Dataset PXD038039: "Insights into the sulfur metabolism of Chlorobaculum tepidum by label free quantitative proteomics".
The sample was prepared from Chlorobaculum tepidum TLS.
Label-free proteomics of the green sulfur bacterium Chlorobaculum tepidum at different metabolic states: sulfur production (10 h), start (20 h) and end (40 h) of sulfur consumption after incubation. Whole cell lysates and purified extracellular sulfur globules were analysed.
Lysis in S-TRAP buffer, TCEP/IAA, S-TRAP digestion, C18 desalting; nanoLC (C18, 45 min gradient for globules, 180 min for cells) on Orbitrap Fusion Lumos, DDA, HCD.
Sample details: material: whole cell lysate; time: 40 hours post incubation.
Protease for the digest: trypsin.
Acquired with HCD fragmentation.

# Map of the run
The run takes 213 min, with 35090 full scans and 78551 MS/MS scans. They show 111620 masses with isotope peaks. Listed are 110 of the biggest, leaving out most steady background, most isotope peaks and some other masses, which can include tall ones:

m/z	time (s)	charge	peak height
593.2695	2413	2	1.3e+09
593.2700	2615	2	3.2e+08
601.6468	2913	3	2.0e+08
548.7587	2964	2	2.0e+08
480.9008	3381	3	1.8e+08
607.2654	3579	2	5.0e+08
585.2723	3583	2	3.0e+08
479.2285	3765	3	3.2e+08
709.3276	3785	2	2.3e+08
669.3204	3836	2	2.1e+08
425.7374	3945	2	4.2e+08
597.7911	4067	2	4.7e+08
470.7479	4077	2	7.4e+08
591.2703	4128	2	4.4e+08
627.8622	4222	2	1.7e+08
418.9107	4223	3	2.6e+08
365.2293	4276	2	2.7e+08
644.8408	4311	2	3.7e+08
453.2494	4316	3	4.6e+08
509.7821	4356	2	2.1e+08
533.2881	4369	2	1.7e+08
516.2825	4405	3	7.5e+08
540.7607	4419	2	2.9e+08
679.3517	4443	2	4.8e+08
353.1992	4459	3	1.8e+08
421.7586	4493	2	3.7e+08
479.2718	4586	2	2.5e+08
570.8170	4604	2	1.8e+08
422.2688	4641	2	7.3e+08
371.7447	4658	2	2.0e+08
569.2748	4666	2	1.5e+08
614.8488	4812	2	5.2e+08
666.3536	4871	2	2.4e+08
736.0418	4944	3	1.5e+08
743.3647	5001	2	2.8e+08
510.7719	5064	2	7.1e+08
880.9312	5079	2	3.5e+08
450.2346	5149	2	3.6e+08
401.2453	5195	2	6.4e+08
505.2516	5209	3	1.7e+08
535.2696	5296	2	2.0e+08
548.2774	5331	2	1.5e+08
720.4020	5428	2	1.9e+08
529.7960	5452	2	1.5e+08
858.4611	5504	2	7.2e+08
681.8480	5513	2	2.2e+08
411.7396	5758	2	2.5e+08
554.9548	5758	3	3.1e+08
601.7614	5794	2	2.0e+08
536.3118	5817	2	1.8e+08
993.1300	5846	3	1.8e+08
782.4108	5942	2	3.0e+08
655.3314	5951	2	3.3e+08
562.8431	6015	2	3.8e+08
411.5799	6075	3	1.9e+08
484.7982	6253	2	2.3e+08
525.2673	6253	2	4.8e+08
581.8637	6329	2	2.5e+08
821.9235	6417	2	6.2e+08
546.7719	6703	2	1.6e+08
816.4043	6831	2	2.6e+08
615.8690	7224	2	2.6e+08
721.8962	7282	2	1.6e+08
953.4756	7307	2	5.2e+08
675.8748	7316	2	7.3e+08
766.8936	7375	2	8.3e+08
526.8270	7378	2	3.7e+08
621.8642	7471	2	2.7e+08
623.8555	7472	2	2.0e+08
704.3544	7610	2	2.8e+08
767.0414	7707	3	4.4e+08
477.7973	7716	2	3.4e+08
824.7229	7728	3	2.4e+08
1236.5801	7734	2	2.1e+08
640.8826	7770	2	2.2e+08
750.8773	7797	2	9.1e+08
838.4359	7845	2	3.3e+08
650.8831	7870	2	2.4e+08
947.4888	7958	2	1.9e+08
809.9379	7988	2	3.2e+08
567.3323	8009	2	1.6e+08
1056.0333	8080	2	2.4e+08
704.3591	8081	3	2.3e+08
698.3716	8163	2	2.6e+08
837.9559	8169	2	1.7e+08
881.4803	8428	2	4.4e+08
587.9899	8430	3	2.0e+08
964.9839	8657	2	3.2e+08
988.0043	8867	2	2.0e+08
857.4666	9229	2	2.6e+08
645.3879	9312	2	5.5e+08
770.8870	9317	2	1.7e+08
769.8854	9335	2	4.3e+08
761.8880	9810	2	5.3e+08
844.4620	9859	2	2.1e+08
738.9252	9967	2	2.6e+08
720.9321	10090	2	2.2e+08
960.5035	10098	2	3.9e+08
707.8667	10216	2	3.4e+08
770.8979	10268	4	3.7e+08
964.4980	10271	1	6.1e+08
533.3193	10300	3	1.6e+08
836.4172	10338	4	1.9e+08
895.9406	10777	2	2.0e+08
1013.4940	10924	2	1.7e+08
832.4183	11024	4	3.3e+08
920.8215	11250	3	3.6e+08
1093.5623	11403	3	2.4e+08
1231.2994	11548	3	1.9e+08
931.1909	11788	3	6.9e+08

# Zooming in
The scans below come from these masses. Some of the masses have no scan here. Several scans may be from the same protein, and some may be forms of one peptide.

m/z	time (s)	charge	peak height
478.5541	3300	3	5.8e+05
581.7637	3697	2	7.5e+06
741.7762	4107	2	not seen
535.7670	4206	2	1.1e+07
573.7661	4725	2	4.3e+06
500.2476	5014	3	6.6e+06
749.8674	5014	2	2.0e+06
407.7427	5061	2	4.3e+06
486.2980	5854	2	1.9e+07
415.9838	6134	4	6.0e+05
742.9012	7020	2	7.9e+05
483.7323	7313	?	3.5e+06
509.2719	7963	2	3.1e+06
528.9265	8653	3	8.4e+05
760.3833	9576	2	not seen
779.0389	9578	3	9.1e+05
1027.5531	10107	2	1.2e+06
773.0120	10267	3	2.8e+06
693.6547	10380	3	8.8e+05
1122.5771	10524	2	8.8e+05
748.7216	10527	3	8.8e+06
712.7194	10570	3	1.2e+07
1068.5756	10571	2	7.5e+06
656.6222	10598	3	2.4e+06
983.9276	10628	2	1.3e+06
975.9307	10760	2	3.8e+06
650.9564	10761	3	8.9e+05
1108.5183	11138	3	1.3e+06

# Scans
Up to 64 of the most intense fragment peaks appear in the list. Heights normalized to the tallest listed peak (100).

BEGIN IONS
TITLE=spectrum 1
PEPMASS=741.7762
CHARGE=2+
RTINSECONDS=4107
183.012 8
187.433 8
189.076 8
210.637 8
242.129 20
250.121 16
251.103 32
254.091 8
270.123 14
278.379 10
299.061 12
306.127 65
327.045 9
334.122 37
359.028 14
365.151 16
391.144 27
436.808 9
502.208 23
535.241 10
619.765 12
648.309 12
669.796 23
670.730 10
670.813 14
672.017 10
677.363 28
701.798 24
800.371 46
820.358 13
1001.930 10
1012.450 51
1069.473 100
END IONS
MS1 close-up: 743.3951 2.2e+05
Interpreted peaks: nothing assigned
Best candidate: no reliable match

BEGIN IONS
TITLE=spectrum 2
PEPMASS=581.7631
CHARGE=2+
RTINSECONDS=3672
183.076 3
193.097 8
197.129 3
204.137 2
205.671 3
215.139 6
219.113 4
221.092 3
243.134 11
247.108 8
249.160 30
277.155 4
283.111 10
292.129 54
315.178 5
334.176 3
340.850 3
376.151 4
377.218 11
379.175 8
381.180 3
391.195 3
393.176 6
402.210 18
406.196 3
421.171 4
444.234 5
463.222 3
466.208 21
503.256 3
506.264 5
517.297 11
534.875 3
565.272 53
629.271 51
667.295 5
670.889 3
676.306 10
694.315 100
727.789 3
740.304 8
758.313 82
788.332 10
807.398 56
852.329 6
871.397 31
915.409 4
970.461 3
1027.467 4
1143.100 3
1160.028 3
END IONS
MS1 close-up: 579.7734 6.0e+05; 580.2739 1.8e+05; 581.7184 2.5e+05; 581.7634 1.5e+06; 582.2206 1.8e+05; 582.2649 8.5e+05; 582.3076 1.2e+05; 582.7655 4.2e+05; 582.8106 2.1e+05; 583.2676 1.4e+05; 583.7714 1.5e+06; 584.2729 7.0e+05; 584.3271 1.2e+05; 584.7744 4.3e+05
Interpreted peaks:
mz,ion
379.175,y3 +GM(ox)R
466.208,y4 +S
629.271,y5 +Y
758.313,y6 +E
871.397,y7 +I
292.129,b3 +AGY
315.178,y3-CH4SO
402.210,y4-CH4SO
565.272,y5-CH4SO
694.315,y6-CH4SO
740.304,y6-H2O
807.398,y7-CH4SO
970.461,y8-CH4SO
334.176,internal-GYI
406.196,internal-YIE
463.222,internal-GYIE
Best candidate: AGYIEYSGM(ox)R
Conf.: confident, 99%
Other contenders: n/a
Protein: ExbB/TolQ family protein (CT0633, Q8KEQ3)

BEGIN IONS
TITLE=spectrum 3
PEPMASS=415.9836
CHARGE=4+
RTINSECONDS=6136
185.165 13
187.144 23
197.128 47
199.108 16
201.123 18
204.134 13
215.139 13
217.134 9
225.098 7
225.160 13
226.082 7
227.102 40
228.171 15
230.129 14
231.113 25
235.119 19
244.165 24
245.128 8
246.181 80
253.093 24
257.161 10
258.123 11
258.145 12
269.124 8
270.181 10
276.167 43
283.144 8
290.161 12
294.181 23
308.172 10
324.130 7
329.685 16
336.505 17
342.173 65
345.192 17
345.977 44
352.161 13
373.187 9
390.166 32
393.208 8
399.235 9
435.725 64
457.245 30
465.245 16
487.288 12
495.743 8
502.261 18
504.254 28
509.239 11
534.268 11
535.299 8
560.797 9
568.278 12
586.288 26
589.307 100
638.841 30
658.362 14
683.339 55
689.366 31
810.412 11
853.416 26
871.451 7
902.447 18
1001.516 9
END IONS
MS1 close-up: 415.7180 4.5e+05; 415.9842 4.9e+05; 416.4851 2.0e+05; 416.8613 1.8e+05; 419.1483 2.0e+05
Interpreted peaks:
mz,ion
276.167,y2 +TR
502.261,y4 +PE
658.362,y5 +R
329.685,y5++
435.725,y7++ +PD
504.254,y8++ +H
336.505,y8+++
560.797,y9++ +I
589.307,y10++ +G
393.208,y10+++
638.841,y11++ +V
689.366,y12++ +T
535.299,y14+++ +LI
853.416,y7-NH3
495.743,y8-NH3++
258.145,internal-TVG
270.181,internal-VGI
308.172,internal-GIH
Best candidate: GLITVGIHPDRPETR
Conf.: confident, 99%
Other contenders: n/a
Protein: Mannose-1-phosphate guanylyltransferase, putative (CT2159, Q8KAK1)

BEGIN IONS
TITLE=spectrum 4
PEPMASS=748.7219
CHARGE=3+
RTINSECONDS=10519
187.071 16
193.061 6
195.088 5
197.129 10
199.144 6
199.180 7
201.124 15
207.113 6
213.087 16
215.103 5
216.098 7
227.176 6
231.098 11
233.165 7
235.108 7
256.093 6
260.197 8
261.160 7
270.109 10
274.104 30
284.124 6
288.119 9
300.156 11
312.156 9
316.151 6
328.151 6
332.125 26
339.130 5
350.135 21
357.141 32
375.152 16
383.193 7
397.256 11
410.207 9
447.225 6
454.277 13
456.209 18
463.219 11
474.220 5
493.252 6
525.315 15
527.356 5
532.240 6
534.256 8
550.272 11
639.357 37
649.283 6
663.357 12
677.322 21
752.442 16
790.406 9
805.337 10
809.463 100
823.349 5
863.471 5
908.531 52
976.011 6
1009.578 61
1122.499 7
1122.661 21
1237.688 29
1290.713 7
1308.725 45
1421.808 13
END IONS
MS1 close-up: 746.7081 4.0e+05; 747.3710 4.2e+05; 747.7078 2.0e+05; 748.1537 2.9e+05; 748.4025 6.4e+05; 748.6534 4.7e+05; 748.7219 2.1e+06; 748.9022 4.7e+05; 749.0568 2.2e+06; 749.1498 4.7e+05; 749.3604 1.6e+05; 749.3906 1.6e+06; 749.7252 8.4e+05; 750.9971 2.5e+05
Interpreted peaks:
mz,ion
260.197,y2 +LK
397.256,y3 +H
454.277,y4 +G
525.315,y5 +A
639.357,y6 +N
752.442,y7 +I
809.463,y8 +G
908.531,y9 +V
1009.578,y10 +T
1122.661,y11 +L
1237.688,y12 +D
1308.725,y13 +A
1421.808,y14 +I
274.104,b3 +SGE
375.152,b4 +T
474.220,b5 +V
823.349,b8 +DSF
1122.499,b11 +IAD
1290.713,y13-H2O
256.093,b3-H2O
357.141,b4-H2O
456.209,b5-H2O
805.337,b8-H2O
187.071,internal-GE
195.088,internal-GH
201.124,internal-TV
207.113,internal-SF-CO
213.087,internal-ET-H2O
215.103,internal-VD
231.098,internal-ET
233.165,internal-FI-CO
235.108,internal-SF
261.160,internal-FI
270.109,internal-GET-H2O
288.119,internal-GET
300.156,internal-IAD
316.151,internal-TVD
332.125,internal-DSF-H2O
350.135,internal-DSF
447.225,internal-FIAD
463.219,internal-DSFI
Best candidate: SGETVDSFIADLTVGINAGHLK
Conf.: confident, 99%
Other contenders: n/a
Protein: Enolase 1 (eno1, Q8KB35)

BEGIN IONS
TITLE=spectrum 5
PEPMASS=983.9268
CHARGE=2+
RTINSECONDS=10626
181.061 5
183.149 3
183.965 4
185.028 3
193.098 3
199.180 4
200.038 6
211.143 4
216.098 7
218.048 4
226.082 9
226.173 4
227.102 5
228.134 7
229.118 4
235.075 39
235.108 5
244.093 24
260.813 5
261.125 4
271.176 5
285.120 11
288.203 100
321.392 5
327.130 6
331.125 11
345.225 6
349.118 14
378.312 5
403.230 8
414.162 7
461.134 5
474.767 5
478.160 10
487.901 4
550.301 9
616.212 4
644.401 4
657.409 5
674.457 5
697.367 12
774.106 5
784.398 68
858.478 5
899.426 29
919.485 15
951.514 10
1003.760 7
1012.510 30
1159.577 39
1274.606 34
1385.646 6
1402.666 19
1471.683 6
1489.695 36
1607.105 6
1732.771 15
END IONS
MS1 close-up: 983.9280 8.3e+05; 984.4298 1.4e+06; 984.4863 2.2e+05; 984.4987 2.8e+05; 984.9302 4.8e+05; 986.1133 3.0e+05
Interpreted peaks:
mz,ion
288.203,y2 +LR
403.230,y3 +D
550.301,y4 +F
697.367,y5 +F
784.398,y6 +S
899.426,y7 +D
1012.510,y8 +L
1159.577,y9 +F
1274.606,y10 +D
1402.666,y11 +Q
1489.695,y12 +S
1732.771,y14 +NE
235.075,b2 +SM(ox)
349.118,b3 +N
478.160,b4 +E
271.176,y2-NH3
1385.646,y11-NH3
1471.683,y12-H2O
285.120,b3-CH4SO
414.162,b4-CH4SO
461.134,b4-NH3
216.098,internal-SQ
226.082,internal-NE-H2O
229.118,internal-LD
235.108,internal-SF
244.093,internal-NE
331.125,internal-NES
Best candidate: SM(ox)NESQDFLDSFFDLR
Conf.: confident, 99%
Other contenders: n/a
Protein: ExbB/TolQ family protein (CT0633, Q8KEQ3)

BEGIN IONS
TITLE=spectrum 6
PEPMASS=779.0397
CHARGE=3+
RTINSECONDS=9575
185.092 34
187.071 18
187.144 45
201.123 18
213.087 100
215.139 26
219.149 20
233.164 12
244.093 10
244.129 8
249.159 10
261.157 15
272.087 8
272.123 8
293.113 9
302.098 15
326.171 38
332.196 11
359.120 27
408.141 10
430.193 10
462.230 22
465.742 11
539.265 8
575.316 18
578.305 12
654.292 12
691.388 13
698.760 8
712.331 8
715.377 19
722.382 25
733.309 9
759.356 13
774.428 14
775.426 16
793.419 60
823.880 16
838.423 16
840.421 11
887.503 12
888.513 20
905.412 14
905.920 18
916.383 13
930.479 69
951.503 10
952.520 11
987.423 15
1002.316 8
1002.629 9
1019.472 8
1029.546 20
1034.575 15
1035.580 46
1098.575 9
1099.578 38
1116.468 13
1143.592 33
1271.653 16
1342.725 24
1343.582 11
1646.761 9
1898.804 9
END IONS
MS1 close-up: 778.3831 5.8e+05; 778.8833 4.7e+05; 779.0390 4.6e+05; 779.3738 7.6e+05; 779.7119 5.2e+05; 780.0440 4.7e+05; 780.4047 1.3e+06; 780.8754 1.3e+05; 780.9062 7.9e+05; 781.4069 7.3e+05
Interpreted peaks:
mz,ion
462.230,y4
575.316,y5 +I
722.382,y6 +F
793.419,y7 +A
930.479,y8 +H
465.742,y8++
1029.546,y9 +V
1143.592,y10 +N
1271.653,y11 +Q
759.356,y13++ +DM
1646.761,y14 +E
823.880,y14++
905.412,y15++ +Y
1019.472,y17++ +DL
712.331,y18+++ +P
201.123,b2 +SL
326.171,internal-LPD
332.196,internal-AFI
408.141,internal-YED
905.920,y15++ isotope
Best candidate: SLPDLYEDMQNVHAFIGTER
Conf.: confident, 99%
Other contenders: n/a
Protein: Mannose-1-phosphate guanylyltransferase, putative (CT2159, Q8KAK1)

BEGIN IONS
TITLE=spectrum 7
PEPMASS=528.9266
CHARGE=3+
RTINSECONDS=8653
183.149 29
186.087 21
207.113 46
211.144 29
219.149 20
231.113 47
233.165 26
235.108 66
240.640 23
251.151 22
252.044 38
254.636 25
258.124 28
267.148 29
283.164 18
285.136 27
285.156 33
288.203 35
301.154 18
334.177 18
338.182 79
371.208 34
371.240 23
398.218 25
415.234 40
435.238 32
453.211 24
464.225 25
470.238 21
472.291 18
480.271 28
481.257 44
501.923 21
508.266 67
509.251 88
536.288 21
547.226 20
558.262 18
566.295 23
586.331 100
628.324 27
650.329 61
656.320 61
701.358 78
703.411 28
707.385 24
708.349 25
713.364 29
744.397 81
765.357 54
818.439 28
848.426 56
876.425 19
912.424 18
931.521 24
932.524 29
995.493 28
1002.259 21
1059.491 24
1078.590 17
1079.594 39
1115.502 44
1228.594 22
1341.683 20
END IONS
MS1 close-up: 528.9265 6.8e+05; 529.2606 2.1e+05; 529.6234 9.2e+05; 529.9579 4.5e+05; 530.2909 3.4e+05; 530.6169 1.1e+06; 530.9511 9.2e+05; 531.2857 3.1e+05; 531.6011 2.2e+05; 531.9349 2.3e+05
Interpreted peaks:
mz,ion
288.203,y2 +IR
435.238,y3 +M(ox)
536.288,y4 +T
650.329,y6 +GG
765.357,y7 +D
912.424,y8 +F
1059.491,y9 +F
371.240,y3-CH4SO
472.291,y4-CH4SO
586.331,y6-CH4SO
701.358,y7-CH4SO
848.426,y8-CH4SO
995.493,y9-CH4SO
258.124,b2-H2O
371.208,b3-H2O
508.266,b4-H2O
509.251,b4-NH3
254.636,b4-H2O++
656.320,b5-NH3
398.218,internal-FLH
547.226,internal-HFFD
Best candidate: QFLHFFDGGTM(ox)IR
Conf.: confident, 99%
Other contenders: n/a
Protein: Mannose-1-phosphate guanylyltransferase, putative (CT2159, Q8KAK1)

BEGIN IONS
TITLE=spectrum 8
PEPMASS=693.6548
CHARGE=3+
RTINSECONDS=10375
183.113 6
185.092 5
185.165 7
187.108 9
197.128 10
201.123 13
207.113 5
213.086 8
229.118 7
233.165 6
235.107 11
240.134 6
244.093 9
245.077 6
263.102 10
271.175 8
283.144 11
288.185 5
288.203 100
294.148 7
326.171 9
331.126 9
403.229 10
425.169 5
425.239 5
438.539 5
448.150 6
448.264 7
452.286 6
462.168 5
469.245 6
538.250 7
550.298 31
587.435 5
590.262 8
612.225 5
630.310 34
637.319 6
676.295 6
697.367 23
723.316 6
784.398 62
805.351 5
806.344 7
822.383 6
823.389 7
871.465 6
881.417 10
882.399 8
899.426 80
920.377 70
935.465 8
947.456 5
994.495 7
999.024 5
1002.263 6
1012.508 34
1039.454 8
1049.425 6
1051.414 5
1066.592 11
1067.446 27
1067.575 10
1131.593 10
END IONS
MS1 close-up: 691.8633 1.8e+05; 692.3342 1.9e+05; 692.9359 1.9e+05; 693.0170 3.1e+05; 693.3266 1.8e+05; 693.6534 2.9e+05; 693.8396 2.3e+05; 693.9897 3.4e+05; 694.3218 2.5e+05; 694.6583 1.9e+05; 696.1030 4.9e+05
Compared with scan 5, the neutral mass is about 112.10 Da heavier. Shared peaks include that scan's y2, y3, y4, y5, y6, y7 and y8. Shifted by that mass: that scan's b4 to 590.262 (b5 here).
Interpreted peaks:
mz,ion
288.203,y2 +LR
403.229,y3 +D
550.298,y4 +F
697.367,y5 +F
784.398,y6 +S
899.426,y7 +D
1012.508,y8 +L
590.262,b5
805.351,b7 +SQ
920.377,b8 +D
1067.446,b9 +F
271.175,y2-NH3
881.417,y7-H2O
882.399,y7-NH3
994.495,y8-H2O
1039.454,a9
201.123,internal-LD-CO
207.113,internal-SF-CO
229.118,internal-LD
235.107,internal-SF
244.093,internal-NE
263.102,internal-DF
331.126,internal-NES
462.168,internal-SMNE
Best candidate: KSMNESQDFLDSFFDLR
Conf.: confident, 99%
Other contenders: n/a
Protein: ExbB/TolQ family protein (CT0633, Q8KEQ3)

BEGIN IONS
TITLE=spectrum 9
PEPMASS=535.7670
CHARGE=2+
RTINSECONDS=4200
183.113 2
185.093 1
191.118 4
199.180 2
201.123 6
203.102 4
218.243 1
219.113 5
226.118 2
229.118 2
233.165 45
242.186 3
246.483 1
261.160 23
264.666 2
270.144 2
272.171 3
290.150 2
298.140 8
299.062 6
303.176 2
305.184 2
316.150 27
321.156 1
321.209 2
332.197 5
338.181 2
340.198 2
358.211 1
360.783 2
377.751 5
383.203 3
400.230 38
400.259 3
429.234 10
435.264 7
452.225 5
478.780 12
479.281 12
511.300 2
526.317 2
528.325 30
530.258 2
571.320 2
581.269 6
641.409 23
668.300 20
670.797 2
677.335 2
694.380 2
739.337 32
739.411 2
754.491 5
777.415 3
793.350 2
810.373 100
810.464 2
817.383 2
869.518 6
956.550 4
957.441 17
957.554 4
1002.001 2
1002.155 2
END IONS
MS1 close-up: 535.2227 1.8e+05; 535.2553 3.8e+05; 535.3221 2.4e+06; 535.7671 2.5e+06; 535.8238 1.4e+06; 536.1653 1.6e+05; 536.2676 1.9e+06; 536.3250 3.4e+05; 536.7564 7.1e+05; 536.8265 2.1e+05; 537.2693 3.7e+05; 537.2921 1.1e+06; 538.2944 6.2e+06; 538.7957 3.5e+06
Interpreted peaks:
mz,ion
338.181,y2 +YR
452.225,y3 +N
581.269,y4 +E
668.300,y5 +S
739.337,y6 +A
810.373,y7 +A
957.441,y8 +F
261.160,b2 +LF
332.197,b3 +A
321.156,y2-NH3
793.350,y7-NH3
233.165,a2
191.118,internal-FA-CO
219.113,internal-FA
290.150,internal-FAA
Best candidate: LFAASENYR
Conf.: confident, 99%
Other contenders: n/a
Protein: ExbB/TolQ family protein (CT0633, Q8KEQ3)

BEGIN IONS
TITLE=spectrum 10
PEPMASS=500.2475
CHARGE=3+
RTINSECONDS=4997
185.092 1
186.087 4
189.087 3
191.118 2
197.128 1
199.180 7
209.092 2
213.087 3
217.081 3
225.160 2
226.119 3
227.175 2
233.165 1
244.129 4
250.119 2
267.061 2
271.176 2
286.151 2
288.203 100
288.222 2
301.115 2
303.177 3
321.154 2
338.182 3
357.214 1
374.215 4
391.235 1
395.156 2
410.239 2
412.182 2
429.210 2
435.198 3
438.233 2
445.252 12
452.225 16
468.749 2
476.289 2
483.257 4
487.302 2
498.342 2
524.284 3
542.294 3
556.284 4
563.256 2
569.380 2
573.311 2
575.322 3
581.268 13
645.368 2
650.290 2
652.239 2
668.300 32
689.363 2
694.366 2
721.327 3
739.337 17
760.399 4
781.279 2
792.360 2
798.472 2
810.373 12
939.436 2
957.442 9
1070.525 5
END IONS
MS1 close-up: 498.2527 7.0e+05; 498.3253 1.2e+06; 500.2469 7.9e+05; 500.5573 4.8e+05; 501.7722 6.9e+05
Compared with scan 9, this peptide measures about 428.20 Da heavier. The peaks in common include scan 9's y2, y3, y4, y5, y6, y7 and y8. Shifted by that mass: that scan's b2 to 689.363 (b6 here), b3 to 760.399 (b7 here).
Interpreted peaks:
mz,ion
338.182,y2 +YR
452.225,y3 +N
581.268,y4 +E
668.300,y5 +S
739.337,y6 +A
810.373,y7 +A
957.442,y8 +F
1070.525,y9 +L
186.087,b2 +NA
301.115,b3 +D
429.210,b4 +K
542.294,b5 +L
689.363,b6 +F
760.399,b7 +A
321.154,y2-NH3
435.198,y3-NH3
563.256,y4-H2O
650.290,y5-H2O
721.327,y6-H2O
792.360,y7-H2O
939.436,y8-H2O
412.182,b4-NH3
524.284,b5-H2O
189.087,internal-SE-CO
217.081,internal-SE
244.129,internal-DK
357.214,internal-DKL
Best candidate: NADKLFAASENYR
Conf.: confident, 99%
Other contenders: n/a
Protein: ExbB/TolQ family protein (CT0633, Q8KEQ3)

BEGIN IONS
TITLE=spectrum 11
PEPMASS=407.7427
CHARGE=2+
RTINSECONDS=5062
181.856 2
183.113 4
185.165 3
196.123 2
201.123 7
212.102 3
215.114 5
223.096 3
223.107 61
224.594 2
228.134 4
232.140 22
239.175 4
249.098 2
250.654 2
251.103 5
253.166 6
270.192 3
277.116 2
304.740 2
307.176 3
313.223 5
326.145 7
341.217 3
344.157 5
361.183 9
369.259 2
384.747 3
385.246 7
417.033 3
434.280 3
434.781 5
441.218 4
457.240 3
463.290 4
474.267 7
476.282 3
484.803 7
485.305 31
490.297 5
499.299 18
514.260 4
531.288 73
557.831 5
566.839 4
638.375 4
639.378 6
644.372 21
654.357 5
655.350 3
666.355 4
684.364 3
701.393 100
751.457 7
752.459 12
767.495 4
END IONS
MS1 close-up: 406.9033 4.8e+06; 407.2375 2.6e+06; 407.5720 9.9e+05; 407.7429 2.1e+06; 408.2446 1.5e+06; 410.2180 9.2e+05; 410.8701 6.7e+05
Interpreted peaks:
mz,ion
232.140,y2 +GR
361.183,y3 +E
474.267,y4 +L
531.288,y5 +G
644.372,y6 +L
701.393,y7 +G
341.217,b4
215.114,y2-NH3
344.157,y3-NH3
457.240,y4-NH3
514.260,y5-NH3
684.364,y7-NH3
313.223,a4
228.134,internal-GLG
Best candidate: IGLGLEGR
Conf.: confident, 99%
Other contenders: n/a
Protein: Mannose-1-phosphate guanylyltransferase, putative (CT2159, Q8KAK1)

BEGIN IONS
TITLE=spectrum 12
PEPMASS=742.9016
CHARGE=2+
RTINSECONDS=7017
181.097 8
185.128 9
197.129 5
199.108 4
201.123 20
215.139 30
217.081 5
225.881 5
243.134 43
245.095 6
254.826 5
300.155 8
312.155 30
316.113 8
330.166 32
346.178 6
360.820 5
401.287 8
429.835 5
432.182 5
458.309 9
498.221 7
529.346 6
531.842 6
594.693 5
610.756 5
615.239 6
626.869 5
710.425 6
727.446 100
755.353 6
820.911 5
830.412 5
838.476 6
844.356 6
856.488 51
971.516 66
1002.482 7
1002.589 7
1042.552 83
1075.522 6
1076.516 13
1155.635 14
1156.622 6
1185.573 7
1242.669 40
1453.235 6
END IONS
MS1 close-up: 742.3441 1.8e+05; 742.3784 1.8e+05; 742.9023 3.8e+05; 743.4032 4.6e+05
Interpreted peaks:
mz,ion
401.287,y3 +ILR
458.309,y4 +G
529.346,y5 +A
727.446,y7 +PT
856.488,y8 +E
971.516,y9 +D
1042.552,y10 +A
1155.635,y11 +L
1242.669,y12 +S
243.134,b2 +LE
330.166,b3 +S
710.425,y7-NH3
838.476,y8-H2O
312.155,b3-H2O
215.139,a2
181.097,internal-PT-H2O
185.128,internal-LA
199.108,internal-PT
201.123,internal-SL
217.081,internal-ES
300.155,internal-LAD
316.113,internal-ADE
Best candidate: LESLADEPTAGILR
Conf.: confident, 99%
Other contenders: n/a
Protein: DNA alkylation repair enzyme (CT1302, Q8KCV8)

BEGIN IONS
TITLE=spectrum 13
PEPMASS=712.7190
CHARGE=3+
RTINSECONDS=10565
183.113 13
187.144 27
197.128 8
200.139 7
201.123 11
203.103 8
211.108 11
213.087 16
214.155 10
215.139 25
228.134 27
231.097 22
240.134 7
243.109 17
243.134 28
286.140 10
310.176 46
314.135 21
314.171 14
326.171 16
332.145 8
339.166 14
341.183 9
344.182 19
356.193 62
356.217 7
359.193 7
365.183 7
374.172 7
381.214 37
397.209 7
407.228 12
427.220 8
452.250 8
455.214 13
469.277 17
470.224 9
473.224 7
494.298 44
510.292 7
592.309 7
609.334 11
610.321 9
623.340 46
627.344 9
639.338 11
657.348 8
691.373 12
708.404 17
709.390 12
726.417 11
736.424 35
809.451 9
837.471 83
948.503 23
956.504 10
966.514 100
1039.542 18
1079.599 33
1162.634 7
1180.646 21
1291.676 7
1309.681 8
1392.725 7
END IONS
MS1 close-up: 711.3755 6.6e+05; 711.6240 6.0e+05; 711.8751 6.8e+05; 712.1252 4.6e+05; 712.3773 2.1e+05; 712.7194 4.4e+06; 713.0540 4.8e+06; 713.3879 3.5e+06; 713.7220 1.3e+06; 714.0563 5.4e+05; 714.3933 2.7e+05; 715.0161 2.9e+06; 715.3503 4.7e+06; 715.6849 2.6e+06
Interpreted peaks:
mz,ion
310.176,y2 +YK
381.214,y3 +A
494.298,y4 +L
623.340,y5 +E
736.424,y6 +I
837.471,y7 +T
966.514,y8 +E
1079.599,y9 +L
1180.646,y10 +T
1309.681,y11 +E
228.134,b2 +LN
356.193,b3 +Q
469.277,b4 +I
627.344,b6 +GT
726.417,b7 +V
956.504,b9 +TE
948.503,y8-H2O
1162.634,y10-H2O
1291.676,y11-H2O
1392.725,y12-H2O
211.108,b2-NH3
339.166,b3-NH3
452.250,b4-NH3
609.334,b6-H2O
610.321,b6-NH3
708.404,b7-H2O
709.390,b7-NH3
809.451,b8-H2O
1039.542,b10-H2O
200.139,a2
183.113,internal-TV-H2O
187.144,internal-TL-CO
197.128,internal-TL-H2O
201.123,internal-TV
203.103,internal-TE-CO
213.087,internal-TE-H2O
215.139,internal-TL
231.097,internal-TE
243.109,internal-NQ
243.134,internal-LE
314.135,internal-TET-H2O
314.171,internal-ELA
326.171,internal-ETL-H2O
332.145,internal-TET
344.182,internal-ETL
356.217,internal-IEL
359.193,internal-GTVT
473.224,internal-ETLE
Best candidate: LNQIGTVTETLETIELAYK
Conf.: confident, 99%
Other contenders: n/a
Protein: Enolase 1 (eno1, Q8KB35)

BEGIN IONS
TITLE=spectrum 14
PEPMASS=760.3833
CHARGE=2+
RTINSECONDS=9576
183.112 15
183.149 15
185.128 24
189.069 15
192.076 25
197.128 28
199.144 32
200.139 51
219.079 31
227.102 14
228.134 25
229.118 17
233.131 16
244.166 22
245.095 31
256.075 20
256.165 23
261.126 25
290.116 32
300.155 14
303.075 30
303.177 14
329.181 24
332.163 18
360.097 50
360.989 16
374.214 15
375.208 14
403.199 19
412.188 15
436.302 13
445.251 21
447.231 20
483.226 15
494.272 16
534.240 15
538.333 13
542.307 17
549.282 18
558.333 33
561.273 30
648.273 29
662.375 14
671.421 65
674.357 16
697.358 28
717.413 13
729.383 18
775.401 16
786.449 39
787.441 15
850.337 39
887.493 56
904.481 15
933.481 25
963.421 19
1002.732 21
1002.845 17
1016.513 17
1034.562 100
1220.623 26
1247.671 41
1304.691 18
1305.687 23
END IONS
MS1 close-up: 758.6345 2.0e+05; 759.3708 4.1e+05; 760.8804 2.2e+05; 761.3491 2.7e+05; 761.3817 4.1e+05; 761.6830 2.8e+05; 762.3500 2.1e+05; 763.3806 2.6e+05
Interpreted peaks: nothing assigned
Best candidate: no reliable match

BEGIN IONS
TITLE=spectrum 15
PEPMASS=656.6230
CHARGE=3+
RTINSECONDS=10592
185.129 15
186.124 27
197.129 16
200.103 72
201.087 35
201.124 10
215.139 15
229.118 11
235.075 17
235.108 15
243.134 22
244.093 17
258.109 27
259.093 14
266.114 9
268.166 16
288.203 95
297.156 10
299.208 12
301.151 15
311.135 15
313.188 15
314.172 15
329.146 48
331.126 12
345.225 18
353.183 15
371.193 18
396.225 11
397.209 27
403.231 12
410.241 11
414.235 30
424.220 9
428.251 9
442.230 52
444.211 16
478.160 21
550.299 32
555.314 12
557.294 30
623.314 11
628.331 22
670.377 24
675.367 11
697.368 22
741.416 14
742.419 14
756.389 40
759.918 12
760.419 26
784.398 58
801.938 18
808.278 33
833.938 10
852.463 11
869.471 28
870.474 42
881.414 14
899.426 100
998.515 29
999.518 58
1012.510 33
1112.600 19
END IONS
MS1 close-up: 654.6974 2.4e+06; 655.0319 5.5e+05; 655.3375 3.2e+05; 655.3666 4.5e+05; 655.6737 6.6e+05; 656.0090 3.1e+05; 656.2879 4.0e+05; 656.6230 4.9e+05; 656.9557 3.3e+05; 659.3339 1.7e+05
Interpreted peaks:
mz,ion
288.203,y2 +LR
403.231,y3 +D
550.299,y4 +F
697.368,y5 +F
784.398,y6 +S
899.426,y7 +D
1012.510,y8 +L
235.075,b2 +SM(ox)
478.160,b4 +NE
808.278,b7 +SQD
881.414,y7-H2O
331.126,internal-NES
Best candidate: SM(ox)NESQDFLDSFFDLR isolated at M+1
Conf.: confident, 99%
Other contenders: n/a
Protein: ExbB/TolQ family protein (CT0633, Q8KEQ3)

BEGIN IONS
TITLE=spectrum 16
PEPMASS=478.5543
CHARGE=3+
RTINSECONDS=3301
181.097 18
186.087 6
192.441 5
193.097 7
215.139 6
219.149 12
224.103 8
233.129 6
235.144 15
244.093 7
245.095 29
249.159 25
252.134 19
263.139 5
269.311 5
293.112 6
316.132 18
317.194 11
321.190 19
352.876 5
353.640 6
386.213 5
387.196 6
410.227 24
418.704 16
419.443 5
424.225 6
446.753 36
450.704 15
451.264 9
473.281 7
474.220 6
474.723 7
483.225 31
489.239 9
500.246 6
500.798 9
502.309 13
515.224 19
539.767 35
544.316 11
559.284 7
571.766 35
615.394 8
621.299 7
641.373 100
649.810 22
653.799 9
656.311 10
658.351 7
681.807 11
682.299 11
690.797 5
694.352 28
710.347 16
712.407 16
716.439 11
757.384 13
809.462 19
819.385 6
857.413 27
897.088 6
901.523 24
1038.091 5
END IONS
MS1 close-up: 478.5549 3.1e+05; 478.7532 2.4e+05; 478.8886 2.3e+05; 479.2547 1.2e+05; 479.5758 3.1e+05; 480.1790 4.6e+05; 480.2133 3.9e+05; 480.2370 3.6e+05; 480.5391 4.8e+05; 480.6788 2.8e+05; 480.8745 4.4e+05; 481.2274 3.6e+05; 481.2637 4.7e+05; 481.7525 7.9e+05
Interpreted peaks:
mz,ion
450.704,y7++
515.224,y8++ +E
571.766,y9++ +I
681.807,y11++ +GY
418.704,y7-CH4SO++
483.225,y8-CH4SO++
539.767,y9-CH4SO++
649.810,y11-CH4SO++
387.196,b4-H2O
Best candidate: AGYIEYSGM(ox)RDR
Conf.: fairly confident, 90%
Other contenders: n/a
Protein: ExbB/TolQ family protein (CT0633, Q8KEQ3)
Likely also present: M(ox)PAPALGQR (2+), giving b2 245.095, b3 316.132, y4 473.281, y6 641.373, y7 712.407, y8 809.462

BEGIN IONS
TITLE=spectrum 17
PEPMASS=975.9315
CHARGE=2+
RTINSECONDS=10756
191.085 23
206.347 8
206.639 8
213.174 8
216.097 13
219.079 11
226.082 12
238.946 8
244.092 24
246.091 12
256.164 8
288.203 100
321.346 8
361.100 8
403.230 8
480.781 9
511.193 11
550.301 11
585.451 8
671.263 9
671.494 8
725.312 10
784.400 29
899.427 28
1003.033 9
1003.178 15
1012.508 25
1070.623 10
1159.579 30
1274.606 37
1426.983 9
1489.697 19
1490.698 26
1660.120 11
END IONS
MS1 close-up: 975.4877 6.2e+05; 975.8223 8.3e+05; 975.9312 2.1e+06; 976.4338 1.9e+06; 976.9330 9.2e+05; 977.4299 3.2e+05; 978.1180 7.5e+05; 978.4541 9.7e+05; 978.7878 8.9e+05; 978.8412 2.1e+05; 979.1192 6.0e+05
Against scan 5, this peptide measures about 15.99 Da lighter. Recurring here: that scan's y3, y4, y6, y7, y8, y9, y10 and y12. Moved by the same mass: scan 5's b2 to 219.079.
Interpreted peaks:
mz,ion
288.203,y2 +LR
403.230,y3 +D
550.301,y4 +F
784.400,y6 +SF
899.427,y7 +D
1012.508,y8 +L
1159.579,y9 +F
1274.606,y10 +D
1489.697,y12 +SQ
219.079,b2 +SM
191.085,a2
216.097,internal-SQ
226.082,internal-NE-H2O
244.092,internal-NE
246.091,internal-MN
1490.698,y12 isotope
Best candidate: SMNESQDFLDSFFDLR
Conf.: confident, 99%
Other contenders: n/a
Protein: ExbB/TolQ family protein (CT0633, Q8KEQ3)

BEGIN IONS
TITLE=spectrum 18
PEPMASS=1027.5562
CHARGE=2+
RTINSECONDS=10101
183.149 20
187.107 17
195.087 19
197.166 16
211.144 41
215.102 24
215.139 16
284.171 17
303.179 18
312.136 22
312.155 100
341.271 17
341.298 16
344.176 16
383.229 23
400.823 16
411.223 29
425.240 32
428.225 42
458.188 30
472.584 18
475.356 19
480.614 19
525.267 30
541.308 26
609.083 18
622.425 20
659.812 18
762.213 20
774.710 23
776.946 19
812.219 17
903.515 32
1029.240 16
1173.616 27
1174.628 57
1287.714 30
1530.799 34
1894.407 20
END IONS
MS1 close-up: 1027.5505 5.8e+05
Interpreted peaks: nothing assigned
Best candidate: unassigned

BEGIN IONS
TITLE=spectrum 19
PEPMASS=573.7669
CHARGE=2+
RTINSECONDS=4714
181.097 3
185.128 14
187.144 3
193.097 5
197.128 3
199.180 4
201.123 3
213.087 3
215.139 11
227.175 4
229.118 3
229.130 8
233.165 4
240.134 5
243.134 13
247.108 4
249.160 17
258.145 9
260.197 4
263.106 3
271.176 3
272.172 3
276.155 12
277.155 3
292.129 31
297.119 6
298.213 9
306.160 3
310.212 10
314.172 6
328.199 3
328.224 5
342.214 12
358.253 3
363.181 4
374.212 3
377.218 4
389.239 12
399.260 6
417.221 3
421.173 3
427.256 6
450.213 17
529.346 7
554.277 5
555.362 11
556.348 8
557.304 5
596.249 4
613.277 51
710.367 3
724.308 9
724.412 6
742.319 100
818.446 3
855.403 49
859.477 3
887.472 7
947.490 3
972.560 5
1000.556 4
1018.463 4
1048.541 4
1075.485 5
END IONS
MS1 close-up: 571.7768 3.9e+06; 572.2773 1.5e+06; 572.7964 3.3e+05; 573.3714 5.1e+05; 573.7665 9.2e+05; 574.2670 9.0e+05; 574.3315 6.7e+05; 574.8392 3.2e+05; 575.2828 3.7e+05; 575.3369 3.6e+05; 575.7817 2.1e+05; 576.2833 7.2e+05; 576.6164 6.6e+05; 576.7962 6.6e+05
Compared with scan 2, this peptide measures about 15.99 Da lighter. Recurring here: scan 2's b3. Shifted by that mass: scan 2's y3 to 363.181, y4 to 450.213, y5 to 613.277, y6 to 742.319, y7 to 855.403.
Interpreted peaks:
mz,ion
306.160,y2 +MR
363.181,y3 +G
450.213,y4 +S
613.277,y5 +Y
742.319,y6 +E
855.403,y7 +I
1018.463,y8 +Y
1075.485,y9 +G
292.129,b3 +AGY
596.249,y5-NH3
724.308,y6-H2O
215.139,internal-IE-CO
243.134,internal-IE
249.160,internal-YI-CO
277.155,internal-YI
Best candidate: AGYIEYSGMR
Conf.: confident, 99%
Other contenders: n/a
Protein: ExbB/TolQ family protein (CT0633, Q8KEQ3)

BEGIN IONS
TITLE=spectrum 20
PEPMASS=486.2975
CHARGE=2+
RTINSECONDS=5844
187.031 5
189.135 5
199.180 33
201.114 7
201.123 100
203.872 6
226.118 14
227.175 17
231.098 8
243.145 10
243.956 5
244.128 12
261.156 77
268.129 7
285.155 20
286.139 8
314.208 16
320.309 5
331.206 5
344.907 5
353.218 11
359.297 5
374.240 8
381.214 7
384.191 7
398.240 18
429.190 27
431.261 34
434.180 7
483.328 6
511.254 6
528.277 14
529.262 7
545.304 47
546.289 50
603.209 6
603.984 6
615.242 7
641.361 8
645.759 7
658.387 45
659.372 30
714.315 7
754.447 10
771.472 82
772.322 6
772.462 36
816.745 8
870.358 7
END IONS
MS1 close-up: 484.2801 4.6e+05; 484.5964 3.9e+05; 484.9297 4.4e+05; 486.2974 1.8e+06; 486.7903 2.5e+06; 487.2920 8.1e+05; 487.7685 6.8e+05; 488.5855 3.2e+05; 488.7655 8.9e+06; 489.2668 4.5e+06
Interpreted peaks:
mz,ion
261.156,y2 +NK
374.240,y3 +I
431.261,y4 +G
545.304,y5 +N
658.387,y6 +L
771.472,y7 +L
201.123,b2 +SI
314.208,b3 +L
243.145,y2-H2O
244.128,y2-NH3
528.277,y5-NH3
641.361,y6-NH3
754.447,y7-NH3
199.180,internal-IL-CO
227.175,internal-IL
285.155,internal-LNG
398.240,internal-LLNG
Best candidate: SILLNGINK
Conf.: confident, 99%
Other contenders: n/a
Protein: Enolase 1 (eno1, Q8KB35)

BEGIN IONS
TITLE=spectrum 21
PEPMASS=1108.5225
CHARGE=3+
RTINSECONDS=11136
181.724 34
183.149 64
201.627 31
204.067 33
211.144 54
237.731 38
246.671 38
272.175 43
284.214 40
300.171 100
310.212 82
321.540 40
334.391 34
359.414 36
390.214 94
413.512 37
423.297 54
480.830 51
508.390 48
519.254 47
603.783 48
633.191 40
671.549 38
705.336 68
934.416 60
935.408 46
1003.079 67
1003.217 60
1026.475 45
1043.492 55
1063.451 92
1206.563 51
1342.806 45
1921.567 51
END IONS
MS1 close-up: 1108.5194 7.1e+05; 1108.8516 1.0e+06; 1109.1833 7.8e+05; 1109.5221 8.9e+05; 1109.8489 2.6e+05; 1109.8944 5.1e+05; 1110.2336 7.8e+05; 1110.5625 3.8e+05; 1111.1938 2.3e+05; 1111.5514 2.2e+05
Interpreted peaks:
mz,ion
390.214,y3 +GWK
519.254,y4 +E
705.336,y5 +W
934.416,y7 +ND
1063.451,y8 +E
300.171,b2 +LW
1043.492,b8
1206.563,b9 +Y
1026.475,b8-NH3
272.175,a2
310.212,internal-PIV
423.297,internal-PIVL
Best candidate: LWESWVNQYPIVLLEDGM(ox)AENDWEGWK
Conf.: fairly confident, 90%
Other contenders: n/a
Protein: Enolase 1 (eno1, Q8KB35)

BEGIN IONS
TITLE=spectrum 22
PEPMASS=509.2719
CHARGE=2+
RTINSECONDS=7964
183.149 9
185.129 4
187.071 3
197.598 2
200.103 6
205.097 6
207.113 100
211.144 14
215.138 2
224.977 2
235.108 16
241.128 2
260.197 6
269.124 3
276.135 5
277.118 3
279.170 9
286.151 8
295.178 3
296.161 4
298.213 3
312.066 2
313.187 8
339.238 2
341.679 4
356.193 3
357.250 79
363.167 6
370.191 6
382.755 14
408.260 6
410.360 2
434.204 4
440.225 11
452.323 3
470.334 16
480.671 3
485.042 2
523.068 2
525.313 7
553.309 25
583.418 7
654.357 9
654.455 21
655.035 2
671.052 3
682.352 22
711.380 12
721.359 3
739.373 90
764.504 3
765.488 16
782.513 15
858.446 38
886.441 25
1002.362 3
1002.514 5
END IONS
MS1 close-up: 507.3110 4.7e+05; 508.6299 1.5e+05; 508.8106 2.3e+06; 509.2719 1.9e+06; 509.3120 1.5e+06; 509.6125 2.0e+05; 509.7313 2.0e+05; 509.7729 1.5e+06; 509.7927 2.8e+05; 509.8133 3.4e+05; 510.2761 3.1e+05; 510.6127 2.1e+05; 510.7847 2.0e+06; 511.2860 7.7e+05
Interpreted peaks:
mz,ion
279.170,y2 +FL
286.151,b2 +RE
440.225,b4 +PG
553.309,b5 +L
682.352,b6 +E
341.679,b6++
739.373,b7 +G
370.191,b7++
886.441,b8 +F
269.124,b2-NH3
721.359,b7-H2O
525.313,a5
654.357,a6
711.380,a7
858.446,a8
Best candidate: REPGLEGFL
Conf.: confident, 99%
Other contenders: n/a
Protein: Mannose-1-phosphate guanylyltransferase, putative (CT2159, Q8KAK1)
Likely also present: SFQAILPLK (2+), giving b2 235.108, y2 260.197, y3 357.250, b3 363.167, b4 434.204, y4 470.334, y5 583.418, y6 654.455, y7 782.513

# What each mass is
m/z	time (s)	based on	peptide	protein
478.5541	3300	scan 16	AGYIEYSGM(ox)RDR	ExbB/TolQ family protein (Q8KEQ3)
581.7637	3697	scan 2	AGYIEYSGM(ox)R	ExbB/TolQ family protein (Q8KEQ3)
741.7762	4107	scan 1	unknown	-
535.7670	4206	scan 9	LFAASENYR	ExbB/TolQ family protein (Q8KEQ3)
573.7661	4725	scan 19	AGYIEYSGMR	ExbB/TolQ family protein (Q8KEQ3)
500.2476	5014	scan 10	NADKLFAASENYR	ExbB/TolQ family protein (Q8KEQ3)
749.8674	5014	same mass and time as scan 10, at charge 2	NADKLFAASENYR	ExbB/TolQ family protein (Q8KEQ3)
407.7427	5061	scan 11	IGLGLEGR	Mannose-1-phosphate guanylyltransferase, putative (Q8KAK1)
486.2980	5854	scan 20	SILLNGINK	eno1
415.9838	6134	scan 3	GLITVGIHPDRPETR	Mannose-1-phosphate guanylyltransferase, putative (Q8KAK1)
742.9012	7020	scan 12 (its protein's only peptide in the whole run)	LESLADEPTAGILR	DNA alkylation repair enzyme (Q8KCV8) (rests on one peptide)
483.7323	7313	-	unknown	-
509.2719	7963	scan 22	REPGLEGFL	Mannose-1-phosphate guanylyltransferase, putative (Q8KAK1)
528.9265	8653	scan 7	QFLHFFDGGTM(ox)IR	Mannose-1-phosphate guanylyltransferase, putative (Q8KAK1)
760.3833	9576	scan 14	unknown	-
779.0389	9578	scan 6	SLPDLYEDMQNVHAFIGTER	Mannose-1-phosphate guanylyltransferase, putative (Q8KAK1)
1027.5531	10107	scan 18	unknown	-
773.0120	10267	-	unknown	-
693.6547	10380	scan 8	KSMNESQDFLDSFFDLR	ExbB/TolQ family protein (Q8KEQ3)
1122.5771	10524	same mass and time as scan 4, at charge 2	SGETVDSFIADLTVGINAGHLK	eno1
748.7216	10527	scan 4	SGETVDSFIADLTVGINAGHLK	eno1
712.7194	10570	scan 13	LNQIGTVTETLETIELAYK	eno1
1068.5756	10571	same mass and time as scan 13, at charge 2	LNQIGTVTETLETIELAYK	eno1
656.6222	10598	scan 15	SM(ox)NESQDFLDSFFDLR isolated at M+1	ExbB/TolQ family protein (Q8KEQ3)
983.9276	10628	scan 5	SM(ox)NESQDFLDSFFDLR	ExbB/TolQ family protein (Q8KEQ3)
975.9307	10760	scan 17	SMNESQDFLDSFFDLR	ExbB/TolQ family protein (Q8KEQ3)
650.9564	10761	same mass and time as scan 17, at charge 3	SMNESQDFLDSFFDLR	ExbB/TolQ family protein (Q8KEQ3)
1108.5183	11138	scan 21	LWESWVNQYPIVLLEDGM(ox)AENDWEGWK	eno1

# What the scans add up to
- Scans 2, 5, 8, 9, 10, 15, 16, 17 and 19: 6 peptides of ExbB/TolQ family protein (CT0633, Q8KEQ3). These scans cover residues 47-76 and 86-97 of its 219 residues.
- Scans 3, 6, 7, 11 and 22: 5 peptides of Mannose-1-phosphate guanylyltransferase, putative (CT2159, Q8KAK1). These scans cover residues 33-45, 144-158, 229-248, 297-304 and 366-374 of its 374 residues.
- Scans 4, 13, 20 and 21: 4 peptides of Enolase 1 (eno1, Q8KB35). These scans cover residues 271-297, 320-328, 338-356 and 367-388 of its 427 residues.